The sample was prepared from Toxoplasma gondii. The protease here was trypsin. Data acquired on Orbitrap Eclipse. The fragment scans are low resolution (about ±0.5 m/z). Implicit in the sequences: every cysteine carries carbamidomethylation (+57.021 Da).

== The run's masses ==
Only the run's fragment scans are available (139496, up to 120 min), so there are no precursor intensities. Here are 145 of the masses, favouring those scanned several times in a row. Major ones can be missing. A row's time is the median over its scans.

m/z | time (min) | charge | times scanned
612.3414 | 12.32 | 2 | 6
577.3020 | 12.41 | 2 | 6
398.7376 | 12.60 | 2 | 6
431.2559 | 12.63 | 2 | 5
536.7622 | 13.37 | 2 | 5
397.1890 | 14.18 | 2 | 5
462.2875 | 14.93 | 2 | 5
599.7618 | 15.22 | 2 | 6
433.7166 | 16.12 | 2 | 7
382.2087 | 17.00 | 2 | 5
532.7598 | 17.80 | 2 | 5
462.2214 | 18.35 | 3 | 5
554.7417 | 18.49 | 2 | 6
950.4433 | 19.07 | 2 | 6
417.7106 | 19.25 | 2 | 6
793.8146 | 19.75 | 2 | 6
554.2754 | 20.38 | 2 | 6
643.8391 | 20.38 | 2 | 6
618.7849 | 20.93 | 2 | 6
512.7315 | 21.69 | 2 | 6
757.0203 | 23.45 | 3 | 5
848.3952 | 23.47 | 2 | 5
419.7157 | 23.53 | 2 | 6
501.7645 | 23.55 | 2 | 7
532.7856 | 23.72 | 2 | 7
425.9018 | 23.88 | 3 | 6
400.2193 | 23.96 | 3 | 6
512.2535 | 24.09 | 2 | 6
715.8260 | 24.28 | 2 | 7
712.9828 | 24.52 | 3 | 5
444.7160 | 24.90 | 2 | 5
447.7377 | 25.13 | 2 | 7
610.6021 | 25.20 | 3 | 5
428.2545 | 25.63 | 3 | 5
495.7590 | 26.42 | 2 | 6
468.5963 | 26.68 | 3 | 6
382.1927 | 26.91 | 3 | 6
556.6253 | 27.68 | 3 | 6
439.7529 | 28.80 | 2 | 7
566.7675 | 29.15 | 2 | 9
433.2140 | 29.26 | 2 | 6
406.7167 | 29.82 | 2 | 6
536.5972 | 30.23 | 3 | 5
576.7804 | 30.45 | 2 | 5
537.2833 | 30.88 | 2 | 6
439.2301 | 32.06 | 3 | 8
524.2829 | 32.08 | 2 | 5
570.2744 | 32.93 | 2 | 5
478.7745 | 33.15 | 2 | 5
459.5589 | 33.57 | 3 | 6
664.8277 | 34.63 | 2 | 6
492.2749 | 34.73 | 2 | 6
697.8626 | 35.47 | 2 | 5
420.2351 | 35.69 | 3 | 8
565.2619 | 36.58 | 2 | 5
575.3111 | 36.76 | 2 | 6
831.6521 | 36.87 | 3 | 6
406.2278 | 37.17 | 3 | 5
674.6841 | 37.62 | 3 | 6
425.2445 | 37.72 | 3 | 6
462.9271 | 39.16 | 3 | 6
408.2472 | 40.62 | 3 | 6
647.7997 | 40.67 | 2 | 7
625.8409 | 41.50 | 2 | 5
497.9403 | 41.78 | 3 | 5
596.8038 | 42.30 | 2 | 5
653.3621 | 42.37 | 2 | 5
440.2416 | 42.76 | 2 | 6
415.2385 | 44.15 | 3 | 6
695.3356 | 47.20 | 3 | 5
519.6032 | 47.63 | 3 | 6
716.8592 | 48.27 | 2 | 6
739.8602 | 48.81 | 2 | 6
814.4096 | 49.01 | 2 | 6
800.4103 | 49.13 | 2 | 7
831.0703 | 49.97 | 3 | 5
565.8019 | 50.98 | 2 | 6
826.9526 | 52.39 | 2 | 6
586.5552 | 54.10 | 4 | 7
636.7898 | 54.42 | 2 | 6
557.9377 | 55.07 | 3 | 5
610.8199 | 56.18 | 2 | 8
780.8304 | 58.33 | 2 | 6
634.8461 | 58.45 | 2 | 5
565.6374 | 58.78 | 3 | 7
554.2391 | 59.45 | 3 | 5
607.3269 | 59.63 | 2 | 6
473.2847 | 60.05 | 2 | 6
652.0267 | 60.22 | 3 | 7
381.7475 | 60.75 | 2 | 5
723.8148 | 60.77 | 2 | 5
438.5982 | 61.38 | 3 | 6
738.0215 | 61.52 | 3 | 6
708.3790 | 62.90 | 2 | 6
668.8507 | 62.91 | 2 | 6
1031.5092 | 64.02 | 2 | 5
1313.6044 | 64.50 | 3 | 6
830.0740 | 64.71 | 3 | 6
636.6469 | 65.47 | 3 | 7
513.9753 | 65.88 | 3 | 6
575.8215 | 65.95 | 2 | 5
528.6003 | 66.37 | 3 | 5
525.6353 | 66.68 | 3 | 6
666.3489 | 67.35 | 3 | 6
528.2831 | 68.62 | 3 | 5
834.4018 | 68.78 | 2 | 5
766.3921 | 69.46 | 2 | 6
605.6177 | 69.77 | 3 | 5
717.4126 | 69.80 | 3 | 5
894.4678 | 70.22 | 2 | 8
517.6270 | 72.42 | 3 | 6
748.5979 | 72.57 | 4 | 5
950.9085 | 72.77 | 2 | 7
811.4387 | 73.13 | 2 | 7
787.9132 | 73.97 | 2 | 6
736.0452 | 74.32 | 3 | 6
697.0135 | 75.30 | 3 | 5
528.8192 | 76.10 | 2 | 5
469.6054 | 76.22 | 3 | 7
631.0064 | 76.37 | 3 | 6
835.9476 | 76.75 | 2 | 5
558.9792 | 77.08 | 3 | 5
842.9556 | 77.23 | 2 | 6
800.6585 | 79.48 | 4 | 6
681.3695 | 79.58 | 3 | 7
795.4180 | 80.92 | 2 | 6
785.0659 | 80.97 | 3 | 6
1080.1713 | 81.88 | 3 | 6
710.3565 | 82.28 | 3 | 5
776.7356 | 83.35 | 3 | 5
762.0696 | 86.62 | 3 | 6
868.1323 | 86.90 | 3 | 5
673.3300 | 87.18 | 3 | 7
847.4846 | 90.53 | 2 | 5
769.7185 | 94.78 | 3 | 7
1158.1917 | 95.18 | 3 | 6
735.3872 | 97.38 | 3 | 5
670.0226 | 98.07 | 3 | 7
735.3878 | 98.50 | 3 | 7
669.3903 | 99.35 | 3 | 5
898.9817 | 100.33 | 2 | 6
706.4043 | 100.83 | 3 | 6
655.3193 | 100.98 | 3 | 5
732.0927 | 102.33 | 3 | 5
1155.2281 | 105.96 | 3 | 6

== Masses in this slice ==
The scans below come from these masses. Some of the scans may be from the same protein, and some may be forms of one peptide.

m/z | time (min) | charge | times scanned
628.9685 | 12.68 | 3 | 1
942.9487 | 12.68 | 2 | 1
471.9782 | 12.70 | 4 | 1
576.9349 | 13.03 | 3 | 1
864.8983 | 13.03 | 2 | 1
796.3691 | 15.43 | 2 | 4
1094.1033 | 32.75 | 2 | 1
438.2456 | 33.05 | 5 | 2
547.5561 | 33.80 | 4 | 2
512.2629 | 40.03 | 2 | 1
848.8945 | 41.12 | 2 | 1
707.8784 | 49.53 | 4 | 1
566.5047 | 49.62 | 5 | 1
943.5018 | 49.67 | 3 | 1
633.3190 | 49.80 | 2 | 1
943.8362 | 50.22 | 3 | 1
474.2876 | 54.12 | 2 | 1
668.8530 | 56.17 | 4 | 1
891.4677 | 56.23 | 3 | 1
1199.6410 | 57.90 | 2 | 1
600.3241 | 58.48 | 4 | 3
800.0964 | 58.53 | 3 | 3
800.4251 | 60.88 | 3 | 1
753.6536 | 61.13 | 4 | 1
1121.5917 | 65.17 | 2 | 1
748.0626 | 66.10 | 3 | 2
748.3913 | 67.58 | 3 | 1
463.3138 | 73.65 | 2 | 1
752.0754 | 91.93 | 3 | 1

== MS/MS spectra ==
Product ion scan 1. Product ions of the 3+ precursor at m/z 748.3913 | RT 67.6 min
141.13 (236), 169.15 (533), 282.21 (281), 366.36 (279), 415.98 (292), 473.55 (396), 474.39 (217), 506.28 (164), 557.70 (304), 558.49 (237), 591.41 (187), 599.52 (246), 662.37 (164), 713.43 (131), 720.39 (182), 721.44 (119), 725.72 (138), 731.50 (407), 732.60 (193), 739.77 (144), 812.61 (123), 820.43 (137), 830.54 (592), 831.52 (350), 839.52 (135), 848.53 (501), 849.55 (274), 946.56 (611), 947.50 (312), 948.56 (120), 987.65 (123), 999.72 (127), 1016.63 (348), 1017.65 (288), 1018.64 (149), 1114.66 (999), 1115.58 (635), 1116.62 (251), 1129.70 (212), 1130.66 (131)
Annotated peaks: b10 2+ (473.55), y4 (506.28), b6 (591.41), b7 (662.37), y6 (720.39), b8-H2O (731.50), b8-H2O isotope (732.60), b9-H2O (830.54), b9-H2O isotope (831.52), b9 (848.53), y8 (946.56), y8 isotope (947.50), b11 (1016.63), y10 (1114.66), y10 isotope (1115.58), b12 (1129.70), b12 isotope (1130.66)
Possible identities:
#1 HPAIATASVPALPAPETLN(+0.98)DEK (90%)
From: Uncharacterized protein (TGRH88_050710, A0A7J6JX58)

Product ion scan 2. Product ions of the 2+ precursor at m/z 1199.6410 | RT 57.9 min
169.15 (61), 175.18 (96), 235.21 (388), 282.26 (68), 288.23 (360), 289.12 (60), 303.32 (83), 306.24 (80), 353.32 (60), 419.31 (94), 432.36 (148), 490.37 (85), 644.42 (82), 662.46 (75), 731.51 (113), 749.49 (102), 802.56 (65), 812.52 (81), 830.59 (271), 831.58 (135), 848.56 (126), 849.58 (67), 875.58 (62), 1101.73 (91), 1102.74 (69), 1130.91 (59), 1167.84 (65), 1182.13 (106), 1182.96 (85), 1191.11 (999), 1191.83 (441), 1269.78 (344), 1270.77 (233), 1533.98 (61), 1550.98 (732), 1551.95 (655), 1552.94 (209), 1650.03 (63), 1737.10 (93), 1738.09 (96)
Against scan 1, the neutral mass is about 155.12 Da heavier. The peaks in common include scan 1's b7 and b9. Moved by the same mass: scan 1's y6 to 875.58 (y7 here), y8 to 1101.73 (y9 here), y10 to 1269.78 (y11 here).
Annotated peaks: y1 (175.18), b2 (235.21), b3-H2O (288.23), y2 (303.32), b3 (306.24), b4 (419.31), y3 (432.36), b5 (490.37), b7-H2O or y5-NH3 (644.42), b7 (662.46), b8-H2O (731.51), b8 (749.49), b9-H2O (830.59), b9-H2O isotope (831.58), b9 (848.56), b9 isotope (849.58), y7 (875.58), y9 (1101.73), y9 isotope (1102.74), p-H2O 2+ (1191.11), y11 (1269.78), y11 isotope (1270.77), y14-NH3 (1533.98), y14 (1550.98), y14 isotope (1551.95), y15 (1650.03), y16 (1737.10), b18 (1738.09)
Possible identities:
#1 HPAIATASVPALPAPETLNDEKR (99%)
From: Uncharacterized protein (TGRH88_050710, A0A7J6JX58)

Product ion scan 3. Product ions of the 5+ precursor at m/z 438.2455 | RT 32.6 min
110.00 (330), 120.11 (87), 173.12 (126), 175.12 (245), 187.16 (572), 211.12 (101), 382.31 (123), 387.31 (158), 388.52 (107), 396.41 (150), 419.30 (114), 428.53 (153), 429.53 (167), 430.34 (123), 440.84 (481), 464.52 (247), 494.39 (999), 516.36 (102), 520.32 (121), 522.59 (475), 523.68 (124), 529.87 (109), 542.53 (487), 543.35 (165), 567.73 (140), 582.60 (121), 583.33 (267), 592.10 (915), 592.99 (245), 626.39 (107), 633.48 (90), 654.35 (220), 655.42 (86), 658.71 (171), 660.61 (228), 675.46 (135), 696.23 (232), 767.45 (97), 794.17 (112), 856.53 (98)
Annotated peaks: H immonium (110.00), y1 (175.12), a2 (187.16), y3 (387.31), y12 3+ (440.84), y13 3+ (464.52), y4 (516.36), y10 2+ (542.53), y11 2+ (592.10), y12 2+ (660.61), y13 2+ or y19 3+ (696.23), y8 (856.53)
Possible identities:
#1 TLARPEEAHVARPAATELVR (99%)
From: Uncharacterized protein (TGRH88_050710, A0A7J6JX58)

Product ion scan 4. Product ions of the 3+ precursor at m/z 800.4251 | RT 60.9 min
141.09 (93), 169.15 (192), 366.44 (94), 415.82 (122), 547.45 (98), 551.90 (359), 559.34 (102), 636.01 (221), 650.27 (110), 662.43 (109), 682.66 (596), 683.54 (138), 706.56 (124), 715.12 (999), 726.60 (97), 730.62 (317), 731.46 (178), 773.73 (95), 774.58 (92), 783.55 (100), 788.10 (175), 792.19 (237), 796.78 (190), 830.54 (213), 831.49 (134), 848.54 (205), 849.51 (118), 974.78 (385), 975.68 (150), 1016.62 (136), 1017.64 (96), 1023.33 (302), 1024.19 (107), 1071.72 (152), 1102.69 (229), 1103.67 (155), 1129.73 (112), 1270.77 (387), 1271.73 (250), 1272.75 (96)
Against scan 1, the neutral mass is about 156.10 Da heavier. The peaks in common include that scan's b9, b11 and b12. Moved by the same mass: scan 1's y8 to 1102.69 (y9 here), y10 to 1270.77 (y11 here).
Annotated peaks: y4 (547.45), y9 2+ (551.90), y11 2+ (636.01), y5 or b7 (662.43), b9-H2O (830.54), b9-H2O isotope (831.49), b9 (848.54), b9 isotope (849.51), b11 (1016.62), b11 isotope (1017.64), y9 (1102.69), y9 isotope (1103.67), b12 (1129.73), y11 (1270.77), y11 isotope (1271.73)
Possible identities:
#1 HPAIATASVPALPAPETLN(+0.98)DEKR (70%)
From: Uncharacterized protein (TGRH88_050710, A0A7J6JX58), if the peptide is right

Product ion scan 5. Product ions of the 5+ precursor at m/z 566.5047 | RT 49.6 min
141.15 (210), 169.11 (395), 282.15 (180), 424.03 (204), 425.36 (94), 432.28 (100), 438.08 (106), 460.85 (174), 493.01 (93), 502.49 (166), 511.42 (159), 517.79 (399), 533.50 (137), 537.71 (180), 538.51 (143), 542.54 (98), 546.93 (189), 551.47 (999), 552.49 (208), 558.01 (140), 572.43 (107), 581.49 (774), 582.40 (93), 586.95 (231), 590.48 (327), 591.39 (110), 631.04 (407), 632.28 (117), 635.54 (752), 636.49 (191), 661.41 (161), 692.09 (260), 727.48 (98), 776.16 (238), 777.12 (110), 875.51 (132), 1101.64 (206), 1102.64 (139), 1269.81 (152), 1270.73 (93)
Against scan 2, the neutral mass is about 430.22 Da heavier. Recurring here: that scan's y3, y7, y9 and y11.
Annotated peaks: b2-H2O (141.15), b9 2+ (425.36), y3 (432.28), b10 2+ (460.85), b11 2+ (511.42), y14 3+ (517.79), b12 2+ (546.93), y9 2+ or b6-NH3 (551.47), y10 2+ (586.95), b13 2+ (590.48), b14-H2O 2+ (631.04), y11 2+ (635.54), y5 (661.41), y12 2+ (692.09), y13 2+ (727.48), y14 2+ (776.16), y7 (875.51), y9 (1101.64), y9 isotope (1102.64), y11 (1269.81), y11 isotope (1270.73)
Possible identities:
#1 TGGSKHPAIATASVPALPAPETLNDEKR (99%)
From: Uncharacterized protein (TGRH88_050710, A0A7J6JX58)

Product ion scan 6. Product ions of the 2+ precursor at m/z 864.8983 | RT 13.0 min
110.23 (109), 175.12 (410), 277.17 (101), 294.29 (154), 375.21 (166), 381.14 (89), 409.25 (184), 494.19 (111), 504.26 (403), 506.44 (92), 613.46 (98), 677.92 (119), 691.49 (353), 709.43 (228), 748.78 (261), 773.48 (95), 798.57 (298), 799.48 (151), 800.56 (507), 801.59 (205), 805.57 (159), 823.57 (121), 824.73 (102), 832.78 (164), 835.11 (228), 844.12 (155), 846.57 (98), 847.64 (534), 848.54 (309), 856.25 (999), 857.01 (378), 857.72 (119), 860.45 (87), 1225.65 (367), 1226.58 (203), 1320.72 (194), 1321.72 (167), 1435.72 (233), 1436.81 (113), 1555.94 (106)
Annotated peaks: y1 (175.12), b2-NH3 (277.17), b2 (294.29), y3 (375.21), a3 (381.14), b3 (409.25), y4 (504.26), b11 2+ (506.44), b13 2+ (613.46), b14 2+ (677.92), y15-H2O 2+ (709.43), p-H2O 2+ (856.25), b13 (1225.65), b13 isotope (1226.58), y14 (1320.72), y14 isotope (1321.72), y15 (1435.72), y15 isotope (1436.81)
Possible identities:
#1 HRDSAAGSATGVDEAER (90%)
From: Uncharacterized protein (TGRH88_050710, A0A7J6JX58)

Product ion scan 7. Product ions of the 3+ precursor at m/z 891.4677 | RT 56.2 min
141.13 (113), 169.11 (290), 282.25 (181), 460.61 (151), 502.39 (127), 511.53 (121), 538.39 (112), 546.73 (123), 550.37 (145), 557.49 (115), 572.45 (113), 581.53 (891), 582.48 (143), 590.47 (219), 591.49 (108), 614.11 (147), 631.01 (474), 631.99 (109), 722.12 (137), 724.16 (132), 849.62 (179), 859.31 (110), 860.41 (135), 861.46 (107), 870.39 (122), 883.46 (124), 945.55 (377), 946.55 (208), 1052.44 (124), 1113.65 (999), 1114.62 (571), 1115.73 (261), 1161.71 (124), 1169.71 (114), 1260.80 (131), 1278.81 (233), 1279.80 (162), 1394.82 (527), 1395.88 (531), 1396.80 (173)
Relative to scan 5, this peptide measures about 156.11 Da lighter. Recurring here: that scan's b11 2+ and b13 2+. Shifted by that mass, divided by the ion's charge: scan 5's y9 to 945.55 (y8 here), y11 to 1113.65 (y10 here), y11 2+ to 557.49 (y10 2+ here), y12 2+ to 614.11 (y11 2+ here).
Annotated peaks: b2-H2O (141.13), b11 2+ (511.53), b6-H2O (550.37), y10 2+ (557.49), b13-H2O 2+ (581.53), b13 2+ (590.47), y11 2+ (614.11), b14-H2O 2+ (631.01), b16 2+ (724.16), b9 (849.62), y8 (945.55), y8 isotope (946.55), y10 (1113.65), y10 isotope (1114.62), b13-H2O (1161.71), b14-H2O (1260.80), b14 (1278.81), b14 isotope (1279.80), y13 (1394.82), y13 isotope (1395.88)
Possible identities:
#1 TGGSKHPAIATASVPALPAPETLNDEK (90%)
From: Uncharacterized protein (TGRH88_050710, A0A7J6JX58)

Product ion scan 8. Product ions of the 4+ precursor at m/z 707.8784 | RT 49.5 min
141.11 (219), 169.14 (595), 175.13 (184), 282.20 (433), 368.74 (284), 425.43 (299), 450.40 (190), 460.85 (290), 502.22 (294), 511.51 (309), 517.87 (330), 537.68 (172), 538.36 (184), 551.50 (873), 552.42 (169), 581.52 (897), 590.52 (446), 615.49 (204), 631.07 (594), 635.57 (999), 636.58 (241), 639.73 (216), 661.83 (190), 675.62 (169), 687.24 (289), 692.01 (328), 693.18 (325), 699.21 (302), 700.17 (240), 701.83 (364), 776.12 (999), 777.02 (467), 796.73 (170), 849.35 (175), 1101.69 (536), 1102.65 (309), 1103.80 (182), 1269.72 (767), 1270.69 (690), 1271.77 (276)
The same neutral mass as scan 5, in a different charge state and at about the same time. Shared peaks include scan 5's b11 2+, b13 2+, y9, y11, y11 2+, y12 2+, y14 2+ and y14 3+.
Annotated peaks: b2-H2O (141.11), y1 (175.13), b8 2+ (368.74), b9 2+ (425.43), b10 2+ (460.85), b11 2+ (511.51), y14 3+ (517.87), y9 2+ (551.50), b13 2+ (590.52), y11 2+ (635.57), b14 2+ (639.73), y12 2+ (692.01), y14 2+ (776.12), b9 (849.35), y9 (1101.69), y9 isotope (1102.65), y11 (1269.72), y11 isotope (1270.69)
Possible identities:
#1 TGGSKHPAIATASVPALPAPETLNDEKR (90%)
From: Uncharacterized protein (TGRH88_050710, A0A7J6JX58)

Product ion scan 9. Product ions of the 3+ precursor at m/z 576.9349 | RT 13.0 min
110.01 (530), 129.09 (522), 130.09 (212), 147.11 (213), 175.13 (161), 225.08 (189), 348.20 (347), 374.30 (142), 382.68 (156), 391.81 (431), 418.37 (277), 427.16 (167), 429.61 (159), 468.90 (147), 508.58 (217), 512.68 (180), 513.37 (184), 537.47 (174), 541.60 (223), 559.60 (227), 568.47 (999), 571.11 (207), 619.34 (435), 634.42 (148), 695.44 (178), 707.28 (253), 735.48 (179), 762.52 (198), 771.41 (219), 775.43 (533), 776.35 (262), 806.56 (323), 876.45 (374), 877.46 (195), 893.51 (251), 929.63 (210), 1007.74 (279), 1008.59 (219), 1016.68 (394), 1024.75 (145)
Annotated peaks: H immonium (110.01), y1 (175.13), b7 2+ (348.20), b8-H2O 2+ (382.68), b8 2+ (391.81), b9-H2O 2+ (418.37), b9 2+ (427.16), b10-H2O 2+ (468.90), y11-H2O 2+ (537.47), p-H2O 3+ (571.11), y5 (619.34), b7 (695.44), y7 (775.43), y7 isotope (776.35), y8 (876.45), y8 isotope (877.46)
Possible identities:
#1 HRDSAAGSATGVDEAER (90%)
From: Uncharacterized protein (TGRH88_050710, A0A7J6JX58)

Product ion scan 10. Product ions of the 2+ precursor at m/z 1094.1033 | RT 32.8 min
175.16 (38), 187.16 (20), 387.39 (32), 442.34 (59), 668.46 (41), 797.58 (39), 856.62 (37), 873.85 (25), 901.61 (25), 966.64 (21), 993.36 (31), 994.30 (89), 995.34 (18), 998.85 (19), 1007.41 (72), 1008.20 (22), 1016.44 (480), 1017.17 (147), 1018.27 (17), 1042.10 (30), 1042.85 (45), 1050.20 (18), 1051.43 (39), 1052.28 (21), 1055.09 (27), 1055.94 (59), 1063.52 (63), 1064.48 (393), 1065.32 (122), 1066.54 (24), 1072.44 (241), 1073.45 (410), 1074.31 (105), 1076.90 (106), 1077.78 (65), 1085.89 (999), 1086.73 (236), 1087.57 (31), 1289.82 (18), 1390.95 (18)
Same neutral mass as scan 3, at another charge and at about the same time. Recurring here: scan 3's y1, y3 and y8.
Annotated peaks: y1 (175.16), a2 (187.16), y3 (387.39), b4 (442.34), b6 (668.46), b7 (797.58), y8 (856.62), y16 2+ (873.85), y13 (1390.95)
Possible identities:
#1 TLARPEEAHVARPAATELVR (90%)
From: Uncharacterized protein (TGRH88_050710, A0A7J6JX58)

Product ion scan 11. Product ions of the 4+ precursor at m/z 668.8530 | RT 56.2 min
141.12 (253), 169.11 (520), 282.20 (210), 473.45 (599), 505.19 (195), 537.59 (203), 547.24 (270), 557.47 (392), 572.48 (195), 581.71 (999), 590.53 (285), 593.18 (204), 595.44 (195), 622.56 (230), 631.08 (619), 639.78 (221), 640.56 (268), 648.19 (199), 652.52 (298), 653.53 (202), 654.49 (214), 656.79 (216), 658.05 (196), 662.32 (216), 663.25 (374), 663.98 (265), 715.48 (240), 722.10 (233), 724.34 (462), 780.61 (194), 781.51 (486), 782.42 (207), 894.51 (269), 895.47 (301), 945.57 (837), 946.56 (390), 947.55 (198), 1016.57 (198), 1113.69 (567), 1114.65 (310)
The same neutral mass as scan 7, at another charge and at about the same time. The peaks in common include that scan's b13 2+, b16 2+, y8, y10 and y10 2+.
Annotated peaks: b2-H2O (141.12), y8 2+ (473.45), y4 (505.19), b12 2+ or b18-H2O 3+ (547.24), y10 2+ (557.47), b13 2+ (590.53), b14-H2O 2+ (631.08), b14 2+ (639.78), b7-NH3 (648.19), b16 2+ (724.34), b17 2+ (780.61), y8 (945.57), y8 isotope (946.56), y9 (1016.57), y10 (1113.69), y10 isotope (1114.65)
Possible identities:
#1 TGGSKHPAIATASVPALPAPETLNDEK (90%)
From: Uncharacterized protein (TGRH88_050710, A0A7J6JX58)

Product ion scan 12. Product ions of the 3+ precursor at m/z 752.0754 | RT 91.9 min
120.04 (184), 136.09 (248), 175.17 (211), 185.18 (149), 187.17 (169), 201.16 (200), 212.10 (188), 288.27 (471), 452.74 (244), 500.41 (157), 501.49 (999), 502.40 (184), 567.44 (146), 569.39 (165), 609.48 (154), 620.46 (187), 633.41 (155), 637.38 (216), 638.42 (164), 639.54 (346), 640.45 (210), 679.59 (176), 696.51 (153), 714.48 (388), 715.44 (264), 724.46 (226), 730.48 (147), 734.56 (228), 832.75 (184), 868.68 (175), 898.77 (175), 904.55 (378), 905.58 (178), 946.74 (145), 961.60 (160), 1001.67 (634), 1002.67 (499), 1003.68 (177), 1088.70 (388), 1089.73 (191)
Annotated peaks: Y immonium (136.09), y1 (175.17), b3-H2O (212.10), y2 (288.27), y7 2+ (452.74), y8 2+ or b6 (501.49), y5 (679.59), b16 2+ (724.46), y16-H2O 2+ (868.68), y7 (904.55), y7 isotope (905.58), y8 (1001.67), y8 isotope (1002.67), y9 (1088.70), y9 isotope (1089.73)
Possible identities:
#1 ASAPSSLLASPALSPPQLYDLR (90%)
From: Folate-binding protein YgfZ protein (TGME49_267560, S8EYW2)

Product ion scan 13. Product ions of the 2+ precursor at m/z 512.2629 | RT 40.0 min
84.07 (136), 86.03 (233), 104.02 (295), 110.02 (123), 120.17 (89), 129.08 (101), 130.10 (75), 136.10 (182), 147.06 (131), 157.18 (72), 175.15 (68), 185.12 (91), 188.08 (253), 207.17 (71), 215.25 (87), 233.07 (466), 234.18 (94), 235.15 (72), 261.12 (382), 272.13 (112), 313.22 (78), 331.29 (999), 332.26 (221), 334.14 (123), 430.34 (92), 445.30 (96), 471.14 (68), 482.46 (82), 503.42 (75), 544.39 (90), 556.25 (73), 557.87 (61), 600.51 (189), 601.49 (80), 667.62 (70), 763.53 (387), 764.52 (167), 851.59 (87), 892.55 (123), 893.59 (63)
Annotated peaks: L/I immonium (86.03), y1-H2O (129.08), Y immonium (136.10), y1 (147.06), a2 (233.07), y2 (234.18), b2 (261.12), y3-H2O (313.22), y3 (331.29), y4 (430.34), p-H2O 2+ (503.42), y6 (600.51), y6 isotope (601.49), y7 (763.53), y7 isotope (764.52), y8 (892.55), y8 isotope (893.59)
Possible identities:
#1 MEYGLVPSK (99%)
From: Uncharacterized protein (TGRH88_050710, A0A7J6JX58)

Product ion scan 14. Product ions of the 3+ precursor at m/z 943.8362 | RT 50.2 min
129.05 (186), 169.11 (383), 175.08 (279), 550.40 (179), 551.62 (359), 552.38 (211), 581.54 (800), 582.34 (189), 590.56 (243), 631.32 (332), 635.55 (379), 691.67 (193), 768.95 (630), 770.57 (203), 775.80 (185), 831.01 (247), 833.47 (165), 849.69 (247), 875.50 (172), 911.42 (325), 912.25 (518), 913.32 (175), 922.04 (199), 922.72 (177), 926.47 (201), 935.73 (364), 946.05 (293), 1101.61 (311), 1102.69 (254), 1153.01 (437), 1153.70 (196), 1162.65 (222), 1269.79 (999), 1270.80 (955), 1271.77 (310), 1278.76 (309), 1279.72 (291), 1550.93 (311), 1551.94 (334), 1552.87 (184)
Annotated peaks: y1 (175.08), b6-H2O (550.40), y9 2+ (551.62), b13 2+ (590.56), y11 2+ (635.55), y14 2+ (775.80), b9 (849.69), y7 (875.50), y18-H2O 2+ (946.05), y9 (1101.61), y9 isotope (1102.69), b13-NH3 (1162.65), y11 (1269.79), y11 isotope (1270.80), b14 (1278.76), b14 isotope (1279.72), y14 (1550.93), y14 isotope (1551.94)
Possible identities:
#1 TGGSKHPAIATASVPALPAPETLNDEKR selected as M+1 (90%)
From: Uncharacterized protein (TGRH88_050710, A0A7J6JX58)

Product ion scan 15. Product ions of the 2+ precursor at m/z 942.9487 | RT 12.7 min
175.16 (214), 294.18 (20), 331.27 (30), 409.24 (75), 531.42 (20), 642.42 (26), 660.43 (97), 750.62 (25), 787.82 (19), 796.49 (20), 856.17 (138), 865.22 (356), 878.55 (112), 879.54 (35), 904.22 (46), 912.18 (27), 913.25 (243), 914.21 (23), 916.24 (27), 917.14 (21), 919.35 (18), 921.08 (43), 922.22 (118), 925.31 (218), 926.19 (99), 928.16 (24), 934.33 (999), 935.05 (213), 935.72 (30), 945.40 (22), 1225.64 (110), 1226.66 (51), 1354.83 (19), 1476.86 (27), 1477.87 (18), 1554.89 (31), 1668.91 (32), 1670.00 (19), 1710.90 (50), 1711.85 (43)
Against scan 6, this peptide measures about 156.10 Da heavier. The peaks in common include that scan's b2, b3, b13 and y1. Shifted by that mass: that scan's y3 to 531.42 (y4 here), y4 to 660.43 (y5 here), y14 to 1476.86 (y15 here).
Annotated peaks: y1 (175.16), b2 (294.18), y2 (331.27), b3 (409.24), y4 (531.42), y5-H2O (642.42), y5 (660.43), y16 2+ (796.49), b17 2+ (856.17), p-H2O 2+ (934.33), b13 (1225.64), b13 isotope (1226.66), y15 (1476.86), y15 isotope (1477.87), b16 (1554.89), b17 (1710.90), b17 isotope (1711.85)
Possible identities:
#1 HRDSAAGSATGVDEAERR (90%)
From: Uncharacterized protein (TGRH88_050710, A0A7J6JX58)

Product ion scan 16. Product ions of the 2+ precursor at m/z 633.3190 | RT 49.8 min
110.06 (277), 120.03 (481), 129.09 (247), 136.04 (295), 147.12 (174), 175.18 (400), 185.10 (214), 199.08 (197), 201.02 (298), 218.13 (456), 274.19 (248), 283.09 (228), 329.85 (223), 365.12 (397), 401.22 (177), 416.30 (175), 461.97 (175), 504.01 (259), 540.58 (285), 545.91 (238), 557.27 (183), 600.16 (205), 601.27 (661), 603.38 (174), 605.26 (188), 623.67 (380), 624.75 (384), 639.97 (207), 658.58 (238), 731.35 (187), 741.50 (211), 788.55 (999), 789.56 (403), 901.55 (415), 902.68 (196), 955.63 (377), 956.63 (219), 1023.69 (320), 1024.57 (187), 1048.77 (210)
Annotated peaks: F immonium (120.03), y1 (175.18), b2 (218.13), b3 (365.12), y5 (603.38), p-H2O 2+ (624.75), y6 (731.35), y7 (788.55), y7 isotope (789.56), y8 (901.55), y8 isotope (902.68), y9 (1048.77)
Possible identities:
#1 GCFLGQEVVTR (98%)
From: Folate-binding protein YgfZ protein (TGME49_267560, S8EYW2)

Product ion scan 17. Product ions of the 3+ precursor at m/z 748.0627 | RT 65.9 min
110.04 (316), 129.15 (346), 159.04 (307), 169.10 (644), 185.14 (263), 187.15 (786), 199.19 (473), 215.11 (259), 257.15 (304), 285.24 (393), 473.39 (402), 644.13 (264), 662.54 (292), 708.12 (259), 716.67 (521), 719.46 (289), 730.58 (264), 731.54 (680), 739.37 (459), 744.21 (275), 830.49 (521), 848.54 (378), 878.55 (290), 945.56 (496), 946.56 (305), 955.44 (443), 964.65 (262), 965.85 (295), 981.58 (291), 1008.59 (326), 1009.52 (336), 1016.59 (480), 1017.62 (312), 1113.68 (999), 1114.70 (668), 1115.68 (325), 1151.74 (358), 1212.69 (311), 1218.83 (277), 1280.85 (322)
Against scan 2, the neutral mass is about 156.10 Da lighter. Shared peaks include that scan's b7. Moved by the same mass: that scan's y7 to 719.46 (y6 here), y11 to 1113.68 (y10 here).
Annotated peaks: H immonium (110.04), y1-H2O (129.15), b10 2+ or y8 2+ (473.39), b7 (662.54), y6 (719.46), y7-H2O or b9-H2O (830.49), b9 or y7 (848.54), y8 or b10 (945.56), y9 (1016.59), y9 isotope (1017.62), y10 (1113.68), y10 isotope (1114.70)
Possible identities:
#1 HPAIATASVPALPAPETLNDEK (90%)
From: Uncharacterized protein (TGRH88_050710, A0A7J6JX58)

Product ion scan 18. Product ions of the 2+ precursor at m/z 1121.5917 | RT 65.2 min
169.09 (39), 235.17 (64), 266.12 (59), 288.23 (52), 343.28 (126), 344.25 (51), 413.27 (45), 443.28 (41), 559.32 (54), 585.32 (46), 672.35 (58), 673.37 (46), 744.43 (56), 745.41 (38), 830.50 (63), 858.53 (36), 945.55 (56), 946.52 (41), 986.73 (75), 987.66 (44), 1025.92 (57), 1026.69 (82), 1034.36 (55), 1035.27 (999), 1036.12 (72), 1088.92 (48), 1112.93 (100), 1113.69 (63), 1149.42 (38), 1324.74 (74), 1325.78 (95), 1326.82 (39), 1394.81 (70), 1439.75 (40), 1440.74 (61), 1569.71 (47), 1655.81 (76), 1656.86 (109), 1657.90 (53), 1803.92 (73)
Annotated peaks: b2 (235.17), b3-H2O (288.23), p-H2O 2+ (1112.93)
Possible identities:
#1 HPAIATASVPALPAPETLNDEK (60%)
From: Uncharacterized protein (TGRH88_050710, A0A7J6JX58), if the peptide is right

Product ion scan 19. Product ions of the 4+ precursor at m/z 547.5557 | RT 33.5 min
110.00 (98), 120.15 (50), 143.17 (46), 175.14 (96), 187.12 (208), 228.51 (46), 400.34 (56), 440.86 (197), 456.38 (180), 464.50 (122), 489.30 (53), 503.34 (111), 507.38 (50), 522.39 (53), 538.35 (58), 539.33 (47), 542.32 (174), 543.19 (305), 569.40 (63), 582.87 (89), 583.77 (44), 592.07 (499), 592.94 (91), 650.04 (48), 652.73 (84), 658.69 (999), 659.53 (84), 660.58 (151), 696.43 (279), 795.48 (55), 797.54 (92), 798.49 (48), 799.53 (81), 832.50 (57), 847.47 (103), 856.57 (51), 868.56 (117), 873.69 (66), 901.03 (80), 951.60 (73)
Same neutral mass as scan 10, in a different charge state. Shared peaks include that scan's b7, y1, y8 and y16 2+.
Annotated peaks: H immonium (110.00), y1 (175.14), a2 (187.12), y12 3+ (440.86), y13 3+ (464.50), b9 2+ (503.34), b5-NH3 (522.39), y10 2+ (542.32), p-H2O 4+ (543.19), y16 3+ or y11-H2O 2+ (582.87), y11 2+ (592.07), y18 3+ (658.69), y12 2+ (660.58), b7 (797.54), b7 isotope (798.49), y8 (856.57), b8 (868.56), y16 2+ (873.69), b17 2+ (901.03), y17 2+ (951.60)
Possible identities:
#1 TLARPEEAHVARPAATELVR (99%)
From: Uncharacterized protein (TGRH88_050710, A0A7J6JX58)

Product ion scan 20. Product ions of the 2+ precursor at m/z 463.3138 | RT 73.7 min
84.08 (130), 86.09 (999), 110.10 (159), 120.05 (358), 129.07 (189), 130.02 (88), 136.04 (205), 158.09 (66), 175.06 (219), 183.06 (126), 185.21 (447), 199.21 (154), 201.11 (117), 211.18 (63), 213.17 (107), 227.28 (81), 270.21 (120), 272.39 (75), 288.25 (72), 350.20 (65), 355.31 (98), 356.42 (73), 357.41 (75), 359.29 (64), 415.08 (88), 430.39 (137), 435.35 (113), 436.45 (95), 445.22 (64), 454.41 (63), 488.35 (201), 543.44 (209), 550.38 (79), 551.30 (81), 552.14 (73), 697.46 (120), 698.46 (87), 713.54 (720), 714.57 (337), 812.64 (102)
Annotated peaks: y1-NH3 (158.09), y1 (175.06), a2 (185.21), b2 (213.17), b3 (270.21), y5 2+ (272.39), a4 (355.31), y7 2+ (357.41), y3 (359.29), y4 (430.39), p-H2O 2+ (454.41), y5 (543.44), b6-NH3 (550.38), y7 (713.54), y7 isotope (714.57), y8 (812.64)
Possible identities:
#1 LVGLLALAR (95%)
From: ACR, protein COG1678 (TGME49_293330, A0A125YZF8)

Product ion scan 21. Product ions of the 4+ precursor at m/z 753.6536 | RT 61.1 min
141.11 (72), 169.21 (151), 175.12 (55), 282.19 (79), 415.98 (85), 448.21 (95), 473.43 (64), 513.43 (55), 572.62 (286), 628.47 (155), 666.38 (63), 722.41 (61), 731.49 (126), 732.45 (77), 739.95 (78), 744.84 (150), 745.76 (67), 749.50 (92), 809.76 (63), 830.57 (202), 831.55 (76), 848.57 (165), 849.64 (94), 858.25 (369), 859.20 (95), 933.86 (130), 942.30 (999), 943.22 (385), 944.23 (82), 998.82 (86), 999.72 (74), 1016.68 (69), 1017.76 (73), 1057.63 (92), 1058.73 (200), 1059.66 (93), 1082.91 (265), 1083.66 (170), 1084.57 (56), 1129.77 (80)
Relative to scan 1, this peptide measures about 768.43 Da heavier. Recurring here: that scan's b9, b10 2+, b11 and b12.
Annotated peaks: y1 (175.12), b9-H2O 2+ (415.98), b10 2+ (473.43), y15 3+ (572.62), y17 3+ (628.47), y18 3+ (666.38), y20 3+ (722.41), b8-H2O (731.49), b8-H2O isotope (732.45), y13 2+ (744.84), y14 2+ (809.76), b9-H2O (830.57), b9-H2O isotope (831.55), b9 (848.57), b9 isotope (849.64), y15 2+ (858.25), y17 2+ (942.30), y18 2+ (998.82), b11 (1016.68), y20 2+ (1082.91), b12 (1129.77)
Possible identities:
#1 HPAIATASVPALPAPETLNDEKRLDSAAR (90%)
From: Uncharacterized protein (TGRH88_050710, A0A7J6JX58)

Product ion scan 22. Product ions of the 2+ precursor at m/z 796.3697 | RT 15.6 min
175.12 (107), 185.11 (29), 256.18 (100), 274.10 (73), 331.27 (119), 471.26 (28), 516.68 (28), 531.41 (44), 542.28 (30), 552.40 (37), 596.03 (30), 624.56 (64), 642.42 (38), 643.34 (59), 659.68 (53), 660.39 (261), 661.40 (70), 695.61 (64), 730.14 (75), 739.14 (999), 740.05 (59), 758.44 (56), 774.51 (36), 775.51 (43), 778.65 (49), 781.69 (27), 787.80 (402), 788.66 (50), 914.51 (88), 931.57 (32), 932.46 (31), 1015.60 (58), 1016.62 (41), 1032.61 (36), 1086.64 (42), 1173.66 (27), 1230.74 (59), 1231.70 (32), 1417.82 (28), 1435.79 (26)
Compared with scan 15, the neutral mass is about 293.16 Da lighter. Recurring here: that scan's y2, y4 and y5. Moved by the same mass: that scan's b13 to 932.46 (b11 here), b17 to 1417.82 (b15 here).
Annotated peaks: y1 or a2 (175.12), b2-H2O (185.11), b3-H2O (256.18), b3 (274.10), y2 (331.27), b6-H2O (471.26), y4 (531.41), b7-H2O (542.28), y10 2+ (552.40), y11 2+ (596.03), y12 2+ (624.56), y5-H2O (642.42), y5 (660.39), y14 2+ (695.61), y15 2+ (739.14), y6-NH3 (758.44), y6 (775.51), p-H2O 2+ (787.80), y8-NH3 or b11-H2O (914.51), y8 (931.57), b11 (932.46), y9-NH3 (1015.60), y9-NH3 isotope (1016.62), y9 (1032.61), y10-NH3 (1086.64), y11-NH3 (1173.66), y12-NH3 (1230.74), y12-NH3 isotope (1231.70), b15 (1417.82)
Possible identities:
#1 DSAAGSATGVDEAERR (99%)
From: Uncharacterized protein (TGRH88_050710, A0A7J6JX58)

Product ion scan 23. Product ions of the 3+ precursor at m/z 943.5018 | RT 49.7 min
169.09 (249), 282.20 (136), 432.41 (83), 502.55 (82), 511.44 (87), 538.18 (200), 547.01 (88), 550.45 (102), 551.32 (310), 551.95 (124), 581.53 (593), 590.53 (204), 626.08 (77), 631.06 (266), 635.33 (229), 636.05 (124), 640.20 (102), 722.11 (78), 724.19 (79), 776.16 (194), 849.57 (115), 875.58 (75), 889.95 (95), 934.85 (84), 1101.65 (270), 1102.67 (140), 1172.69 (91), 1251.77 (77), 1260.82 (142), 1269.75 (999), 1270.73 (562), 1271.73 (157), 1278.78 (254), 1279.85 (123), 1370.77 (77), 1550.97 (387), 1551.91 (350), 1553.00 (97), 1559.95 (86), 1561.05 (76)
The same neutral mass as scan 8, at another charge and at about the same time. Shared peaks include that scan's b9, b11 2+, b13 2+, b14 2+, y9, y11, y11 2+ and y14 2+.
Annotated peaks: y3 (432.41), b11-H2O 2+ or y8 2+ (502.55), b11 2+ (511.44), b12 2+ (547.01), b6-H2O (550.45), y9 2+ or b6-NH3 (551.32), b13-H2O 2+ (581.53), b13 2+ (590.53), y11 2+ (635.33), b14 2+ (640.20), y21 3+ (722.11), b16 2+ (724.19), y14 2+ (776.16), b9 (849.57), y7 (875.58), y9 (1101.65), y9 isotope (1102.67), y10 (1172.69), y11-H2O (1251.77), b14-H2O (1260.82), y11 (1269.75), y11 isotope (1270.73), b14 (1278.78), b14 isotope (1279.85), y14 (1550.97), y14 isotope (1551.91), b17 (1559.95), b17 isotope (1561.05)
Possible identities:
#1 TGGSKHPAIATASVPALPAPETLNDEKR (90%)
From: Uncharacterized protein (TGRH88_050710, A0A7J6JX58)

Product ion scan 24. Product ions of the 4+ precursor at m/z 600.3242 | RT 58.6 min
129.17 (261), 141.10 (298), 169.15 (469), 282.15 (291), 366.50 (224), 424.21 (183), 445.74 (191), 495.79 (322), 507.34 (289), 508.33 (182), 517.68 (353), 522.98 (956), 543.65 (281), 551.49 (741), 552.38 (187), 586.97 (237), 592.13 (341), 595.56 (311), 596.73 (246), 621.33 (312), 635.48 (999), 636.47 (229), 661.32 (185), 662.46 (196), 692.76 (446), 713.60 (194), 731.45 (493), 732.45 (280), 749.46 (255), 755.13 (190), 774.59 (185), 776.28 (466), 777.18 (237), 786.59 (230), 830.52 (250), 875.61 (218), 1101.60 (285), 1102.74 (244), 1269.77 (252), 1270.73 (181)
Same neutral mass as scan 2, at another charge. Shared peaks include scan 2's b7, b8, y7, y9 and y11.
Annotated peaks: y11 3+ (424.21), y14 3+ (517.68), y9 2+ (551.49), y10 2+ (586.97), y11 2+ (635.48), y5 (661.32), b7 (662.46), b8-H2O (731.45), b8-H2O isotope (732.45), b8 (749.46), y6 (774.59), y14 2+ (776.28), b9-H2O (830.52), y7 (875.61), y9 (1101.60), y9 isotope (1102.74), y11 (1269.77), y11 isotope (1270.73)
Possible identities:
#1 HPAIATASVPALPAPETLNDEKR (90%)
From: Uncharacterized protein (TGRH88_050710, A0A7J6JX58)

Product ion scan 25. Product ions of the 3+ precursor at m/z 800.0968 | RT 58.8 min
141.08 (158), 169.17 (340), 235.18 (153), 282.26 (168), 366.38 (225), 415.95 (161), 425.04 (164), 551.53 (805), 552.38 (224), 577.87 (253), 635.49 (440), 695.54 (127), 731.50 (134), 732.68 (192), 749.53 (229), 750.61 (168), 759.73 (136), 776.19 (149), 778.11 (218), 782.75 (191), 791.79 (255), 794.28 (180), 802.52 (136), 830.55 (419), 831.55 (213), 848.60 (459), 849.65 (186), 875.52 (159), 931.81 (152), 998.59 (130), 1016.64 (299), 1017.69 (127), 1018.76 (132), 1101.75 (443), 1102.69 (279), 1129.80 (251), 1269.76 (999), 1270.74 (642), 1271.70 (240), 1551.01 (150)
Same neutral mass as scan 24, in a different charge state and at about the same time. Recurring here: that scan's b8, y7, y9, y9 2+, y11, y11 2+ and y14 2+.
Annotated peaks: b2 (235.18), b9-H2O 2+ (415.95), b9 2+ (425.04), y9 2+ (551.53), y11 2+ (635.49), b8-H2O (731.50), b8 (749.53), y14 2+ (776.19), p-H2O 3+ (794.28), b9-H2O (830.55), b9-H2O isotope (831.55), b9 (848.60), b9 isotope (849.65), y7 (875.52), b11-H2O (998.59), b11 (1016.64), b11 isotope (1017.69), y9 (1101.75), y9 isotope (1102.69), b12 (1129.80), y11 (1269.76), y11 isotope (1270.74), y14 (1551.01)
Possible identities:
#1 HPAIATASVPALPAPETLNDEKR (90%)
From: Uncharacterized protein (TGRH88_050710, A0A7J6JX58)

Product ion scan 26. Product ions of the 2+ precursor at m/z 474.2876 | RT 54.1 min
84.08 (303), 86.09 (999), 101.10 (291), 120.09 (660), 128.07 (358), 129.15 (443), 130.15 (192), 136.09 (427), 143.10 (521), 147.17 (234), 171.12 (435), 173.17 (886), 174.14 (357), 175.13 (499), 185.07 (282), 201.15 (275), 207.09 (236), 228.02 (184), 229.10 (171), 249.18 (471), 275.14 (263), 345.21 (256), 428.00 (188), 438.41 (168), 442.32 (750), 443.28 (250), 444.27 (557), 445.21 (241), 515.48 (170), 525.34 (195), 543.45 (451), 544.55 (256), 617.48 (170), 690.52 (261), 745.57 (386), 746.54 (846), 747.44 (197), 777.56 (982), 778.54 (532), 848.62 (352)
Annotated peaks: L/I immonium (86.09), F immonium (120.09), a2 (143.10), b2 (171.12), y1 (175.13), y3 (345.21), y4 (444.27), y5 (543.45), y6 (690.52), y7 (777.56), y7 isotope (778.54), y8 (848.62)
Possible identities:
#1 VASFVVLGR (99%)
From: Folate-binding protein YgfZ protein (TGME49_267560, S8EYW2)

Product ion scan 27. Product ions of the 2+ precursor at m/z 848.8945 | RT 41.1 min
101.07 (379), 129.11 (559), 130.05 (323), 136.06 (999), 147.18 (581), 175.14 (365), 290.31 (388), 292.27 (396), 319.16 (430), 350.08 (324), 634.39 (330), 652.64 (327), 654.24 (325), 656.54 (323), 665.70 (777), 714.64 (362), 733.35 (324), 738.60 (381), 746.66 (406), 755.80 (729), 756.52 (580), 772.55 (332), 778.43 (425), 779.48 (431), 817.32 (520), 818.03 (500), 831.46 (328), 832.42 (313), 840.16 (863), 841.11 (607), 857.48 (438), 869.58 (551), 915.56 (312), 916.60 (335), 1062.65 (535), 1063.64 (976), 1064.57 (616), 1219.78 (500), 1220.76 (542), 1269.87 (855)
Annotated peaks: none
Possible identities: no confident match

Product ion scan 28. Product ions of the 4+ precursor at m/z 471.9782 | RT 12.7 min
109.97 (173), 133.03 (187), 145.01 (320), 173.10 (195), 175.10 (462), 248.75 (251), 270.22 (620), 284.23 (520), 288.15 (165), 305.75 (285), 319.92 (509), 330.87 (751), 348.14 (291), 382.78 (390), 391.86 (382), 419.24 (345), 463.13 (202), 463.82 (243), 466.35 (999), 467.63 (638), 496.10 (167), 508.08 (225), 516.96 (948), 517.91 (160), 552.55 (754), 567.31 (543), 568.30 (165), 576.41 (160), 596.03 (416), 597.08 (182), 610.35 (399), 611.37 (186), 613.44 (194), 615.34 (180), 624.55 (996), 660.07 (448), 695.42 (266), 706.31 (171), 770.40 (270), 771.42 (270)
Relative to scan 9, the neutral mass is about 156.10 Da heavier. Shared peaks include that scan's b7 2+, b8 2+ and y1.
Annotated peaks: H immonium (109.97), y1 (175.10), b4 2+ (248.75), b5 2+ (284.23), b6 2+ (319.92), y5 2+ or y2 (330.87), b7 2+ (348.14), b8 2+ (391.86), y8 2+ (466.35), p-H2O 4+ (467.63), b4 (496.10), y9 2+ (516.96), y10 2+ (552.55), b5 (567.31), b5 isotope (568.30), y11 2+ (596.03), b13 2+ (613.44), y12-H2O 2+ (615.34), y12 2+ (624.55), y13 2+ (660.07), y14 2+ or b7 (695.42)
Possible identities:
#1 HRDSAAGSATGVDEAERR (99%)
From: Uncharacterized protein (TGRH88_050710, A0A7J6JX58)

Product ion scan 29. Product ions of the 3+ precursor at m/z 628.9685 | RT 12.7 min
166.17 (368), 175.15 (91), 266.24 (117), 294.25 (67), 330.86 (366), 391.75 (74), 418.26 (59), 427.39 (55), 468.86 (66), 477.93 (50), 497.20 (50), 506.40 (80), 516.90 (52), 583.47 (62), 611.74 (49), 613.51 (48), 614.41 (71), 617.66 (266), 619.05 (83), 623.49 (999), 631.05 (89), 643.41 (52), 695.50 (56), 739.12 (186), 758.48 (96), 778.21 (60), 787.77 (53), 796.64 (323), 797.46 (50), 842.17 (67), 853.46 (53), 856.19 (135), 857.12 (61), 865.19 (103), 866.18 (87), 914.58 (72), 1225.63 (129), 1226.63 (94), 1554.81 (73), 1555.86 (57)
The same neutral mass as scan 28, in a different charge state and at about the same time. Shared peaks include scan 28's b13 2+, y1 and y9 2+.
Annotated peaks: y2 2+ (166.17), y1 (175.15), a2 or y4 2+ (266.24), b2 (294.25), y5 2+ (330.86), b9-H2O 2+ (418.26), b9 2+ (427.39), b10-H2O 2+ (468.86), b10 2+ (477.93), b11-H2O 2+ (497.20), b11 2+ (506.40), y9 2+ (516.90), y17 3+ (583.47), b13 2+ (613.51), y5-NH3 (643.41), y15 2+ (739.12), y6-NH3 (758.48), b16 2+ (778.21), y16 2+ (796.64), b9 (853.46), b17 2+ (856.19), y8-NH3 (914.58), b13 (1225.63), b13 isotope (1226.63), b16 (1554.81), b16 isotope (1555.86)
Possible identities:
#1 HRDSAAGSATGVDEAERR (99%)
From: Uncharacterized protein (TGRH88_050710, A0A7J6JX58)

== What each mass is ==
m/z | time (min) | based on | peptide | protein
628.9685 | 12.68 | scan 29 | HRDSAAGSATGVDEAERR | Uncharacterized protein (A0A7J6JX58)
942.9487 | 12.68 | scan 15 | HRDSAAGSATGVDEAERR | Uncharacterized protein (A0A7J6JX58)
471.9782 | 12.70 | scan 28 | HRDSAAGSATGVDEAERR | Uncharacterized protein (A0A7J6JX58)
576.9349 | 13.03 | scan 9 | HRDSAAGSATGVDEAER | Uncharacterized protein (A0A7J6JX58)
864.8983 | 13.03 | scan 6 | HRDSAAGSATGVDEAER | Uncharacterized protein (A0A7J6JX58)
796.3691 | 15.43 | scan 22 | DSAAGSATGVDEAERR | Uncharacterized protein (A0A7J6JX58)
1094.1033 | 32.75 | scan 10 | TLARPEEAHVARPAATELVR | Uncharacterized protein (A0A7J6JX58)
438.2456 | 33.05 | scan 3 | TLARPEEAHVARPAATELVR | Uncharacterized protein (A0A7J6JX58)
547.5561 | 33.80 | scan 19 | TLARPEEAHVARPAATELVR | Uncharacterized protein (A0A7J6JX58)
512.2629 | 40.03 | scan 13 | MEYGLVPSK | Uncharacterized protein (A0A7J6JX58)
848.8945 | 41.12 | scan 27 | unlabelled | -
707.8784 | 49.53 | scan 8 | TGGSKHPAIATASVPALPAPETLNDEKR | Uncharacterized protein (A0A7J6JX58)
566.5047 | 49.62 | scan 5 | TGGSKHPAIATASVPALPAPETLNDEKR | Uncharacterized protein (A0A7J6JX58)
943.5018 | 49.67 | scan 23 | TGGSKHPAIATASVPALPAPETLNDEKR | Uncharacterized protein (A0A7J6JX58)
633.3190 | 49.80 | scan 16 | GCFLGQEVVTR | Folate-binding protein YgfZ protein (S8EYW2)
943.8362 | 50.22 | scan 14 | TGGSKHPAIATASVPALPAPETLNDEKR selected as M+1 | Uncharacterized protein (A0A7J6JX58)
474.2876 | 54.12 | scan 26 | VASFVVLGR | Folate-binding protein YgfZ protein (S8EYW2)
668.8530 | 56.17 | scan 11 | TGGSKHPAIATASVPALPAPETLNDEK | Uncharacterized protein (A0A7J6JX58)
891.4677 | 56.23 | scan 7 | TGGSKHPAIATASVPALPAPETLNDEK | Uncharacterized protein (A0A7J6JX58)
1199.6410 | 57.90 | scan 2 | HPAIATASVPALPAPETLNDEKR | Uncharacterized protein (A0A7J6JX58)
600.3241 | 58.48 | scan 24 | HPAIATASVPALPAPETLNDEKR | Uncharacterized protein (A0A7J6JX58)
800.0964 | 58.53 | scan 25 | HPAIATASVPALPAPETLNDEKR | Uncharacterized protein (A0A7J6JX58)
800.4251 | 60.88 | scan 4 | HPAIATASVPALPAPETLN(+0.98)DEKR (uncertain) | Uncharacterized protein (A0A7J6JX58), if the peptide is right
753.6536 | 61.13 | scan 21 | HPAIATASVPALPAPETLNDEKRLDSAAR | Uncharacterized protein (A0A7J6JX58)
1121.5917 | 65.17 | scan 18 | HPAIATASVPALPAPETLNDEK (uncertain) | Uncharacterized protein (A0A7J6JX58), if the peptide is right
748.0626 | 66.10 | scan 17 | HPAIATASVPALPAPETLNDEK | Uncharacterized protein (A0A7J6JX58)
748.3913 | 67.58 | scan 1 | HPAIATASVPALPAPETLN(+0.98)DEK | Uncharacterized protein (A0A7J6JX58)
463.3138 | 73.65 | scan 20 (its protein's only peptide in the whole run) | LVGLLALAR | ACR, protein COG1678 (A0A125YZF8) (rests on one peptide)
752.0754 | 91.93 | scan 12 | ASAPSSLLASPALSPPQLYDLR | Folate-binding protein YgfZ protein (S8EYW2)

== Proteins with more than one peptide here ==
- Scans 1, 2, 3, 5, 6, 7, 8, 9, 10, 11, 13, 14, 15, 17, 19, 21, 22, 23, 24, 25, 28 and 29: 10 peptides of Uncharacterized protein (TGRH88_050710, A0A7J6JX58). These scans cover residues 4306-4314, 4318-4351, 4358-4377 and 4450-4467 of its 4497 residues. Scans 4 and 18 may belong here too.
- Scans 12, 16 and 26: 3 peptides of Folate-binding protein YgfZ protein (TGME49_267560, S8EYW2). These scans cover residues 847-868, 906-916 and 927-935 of its 1428 residues.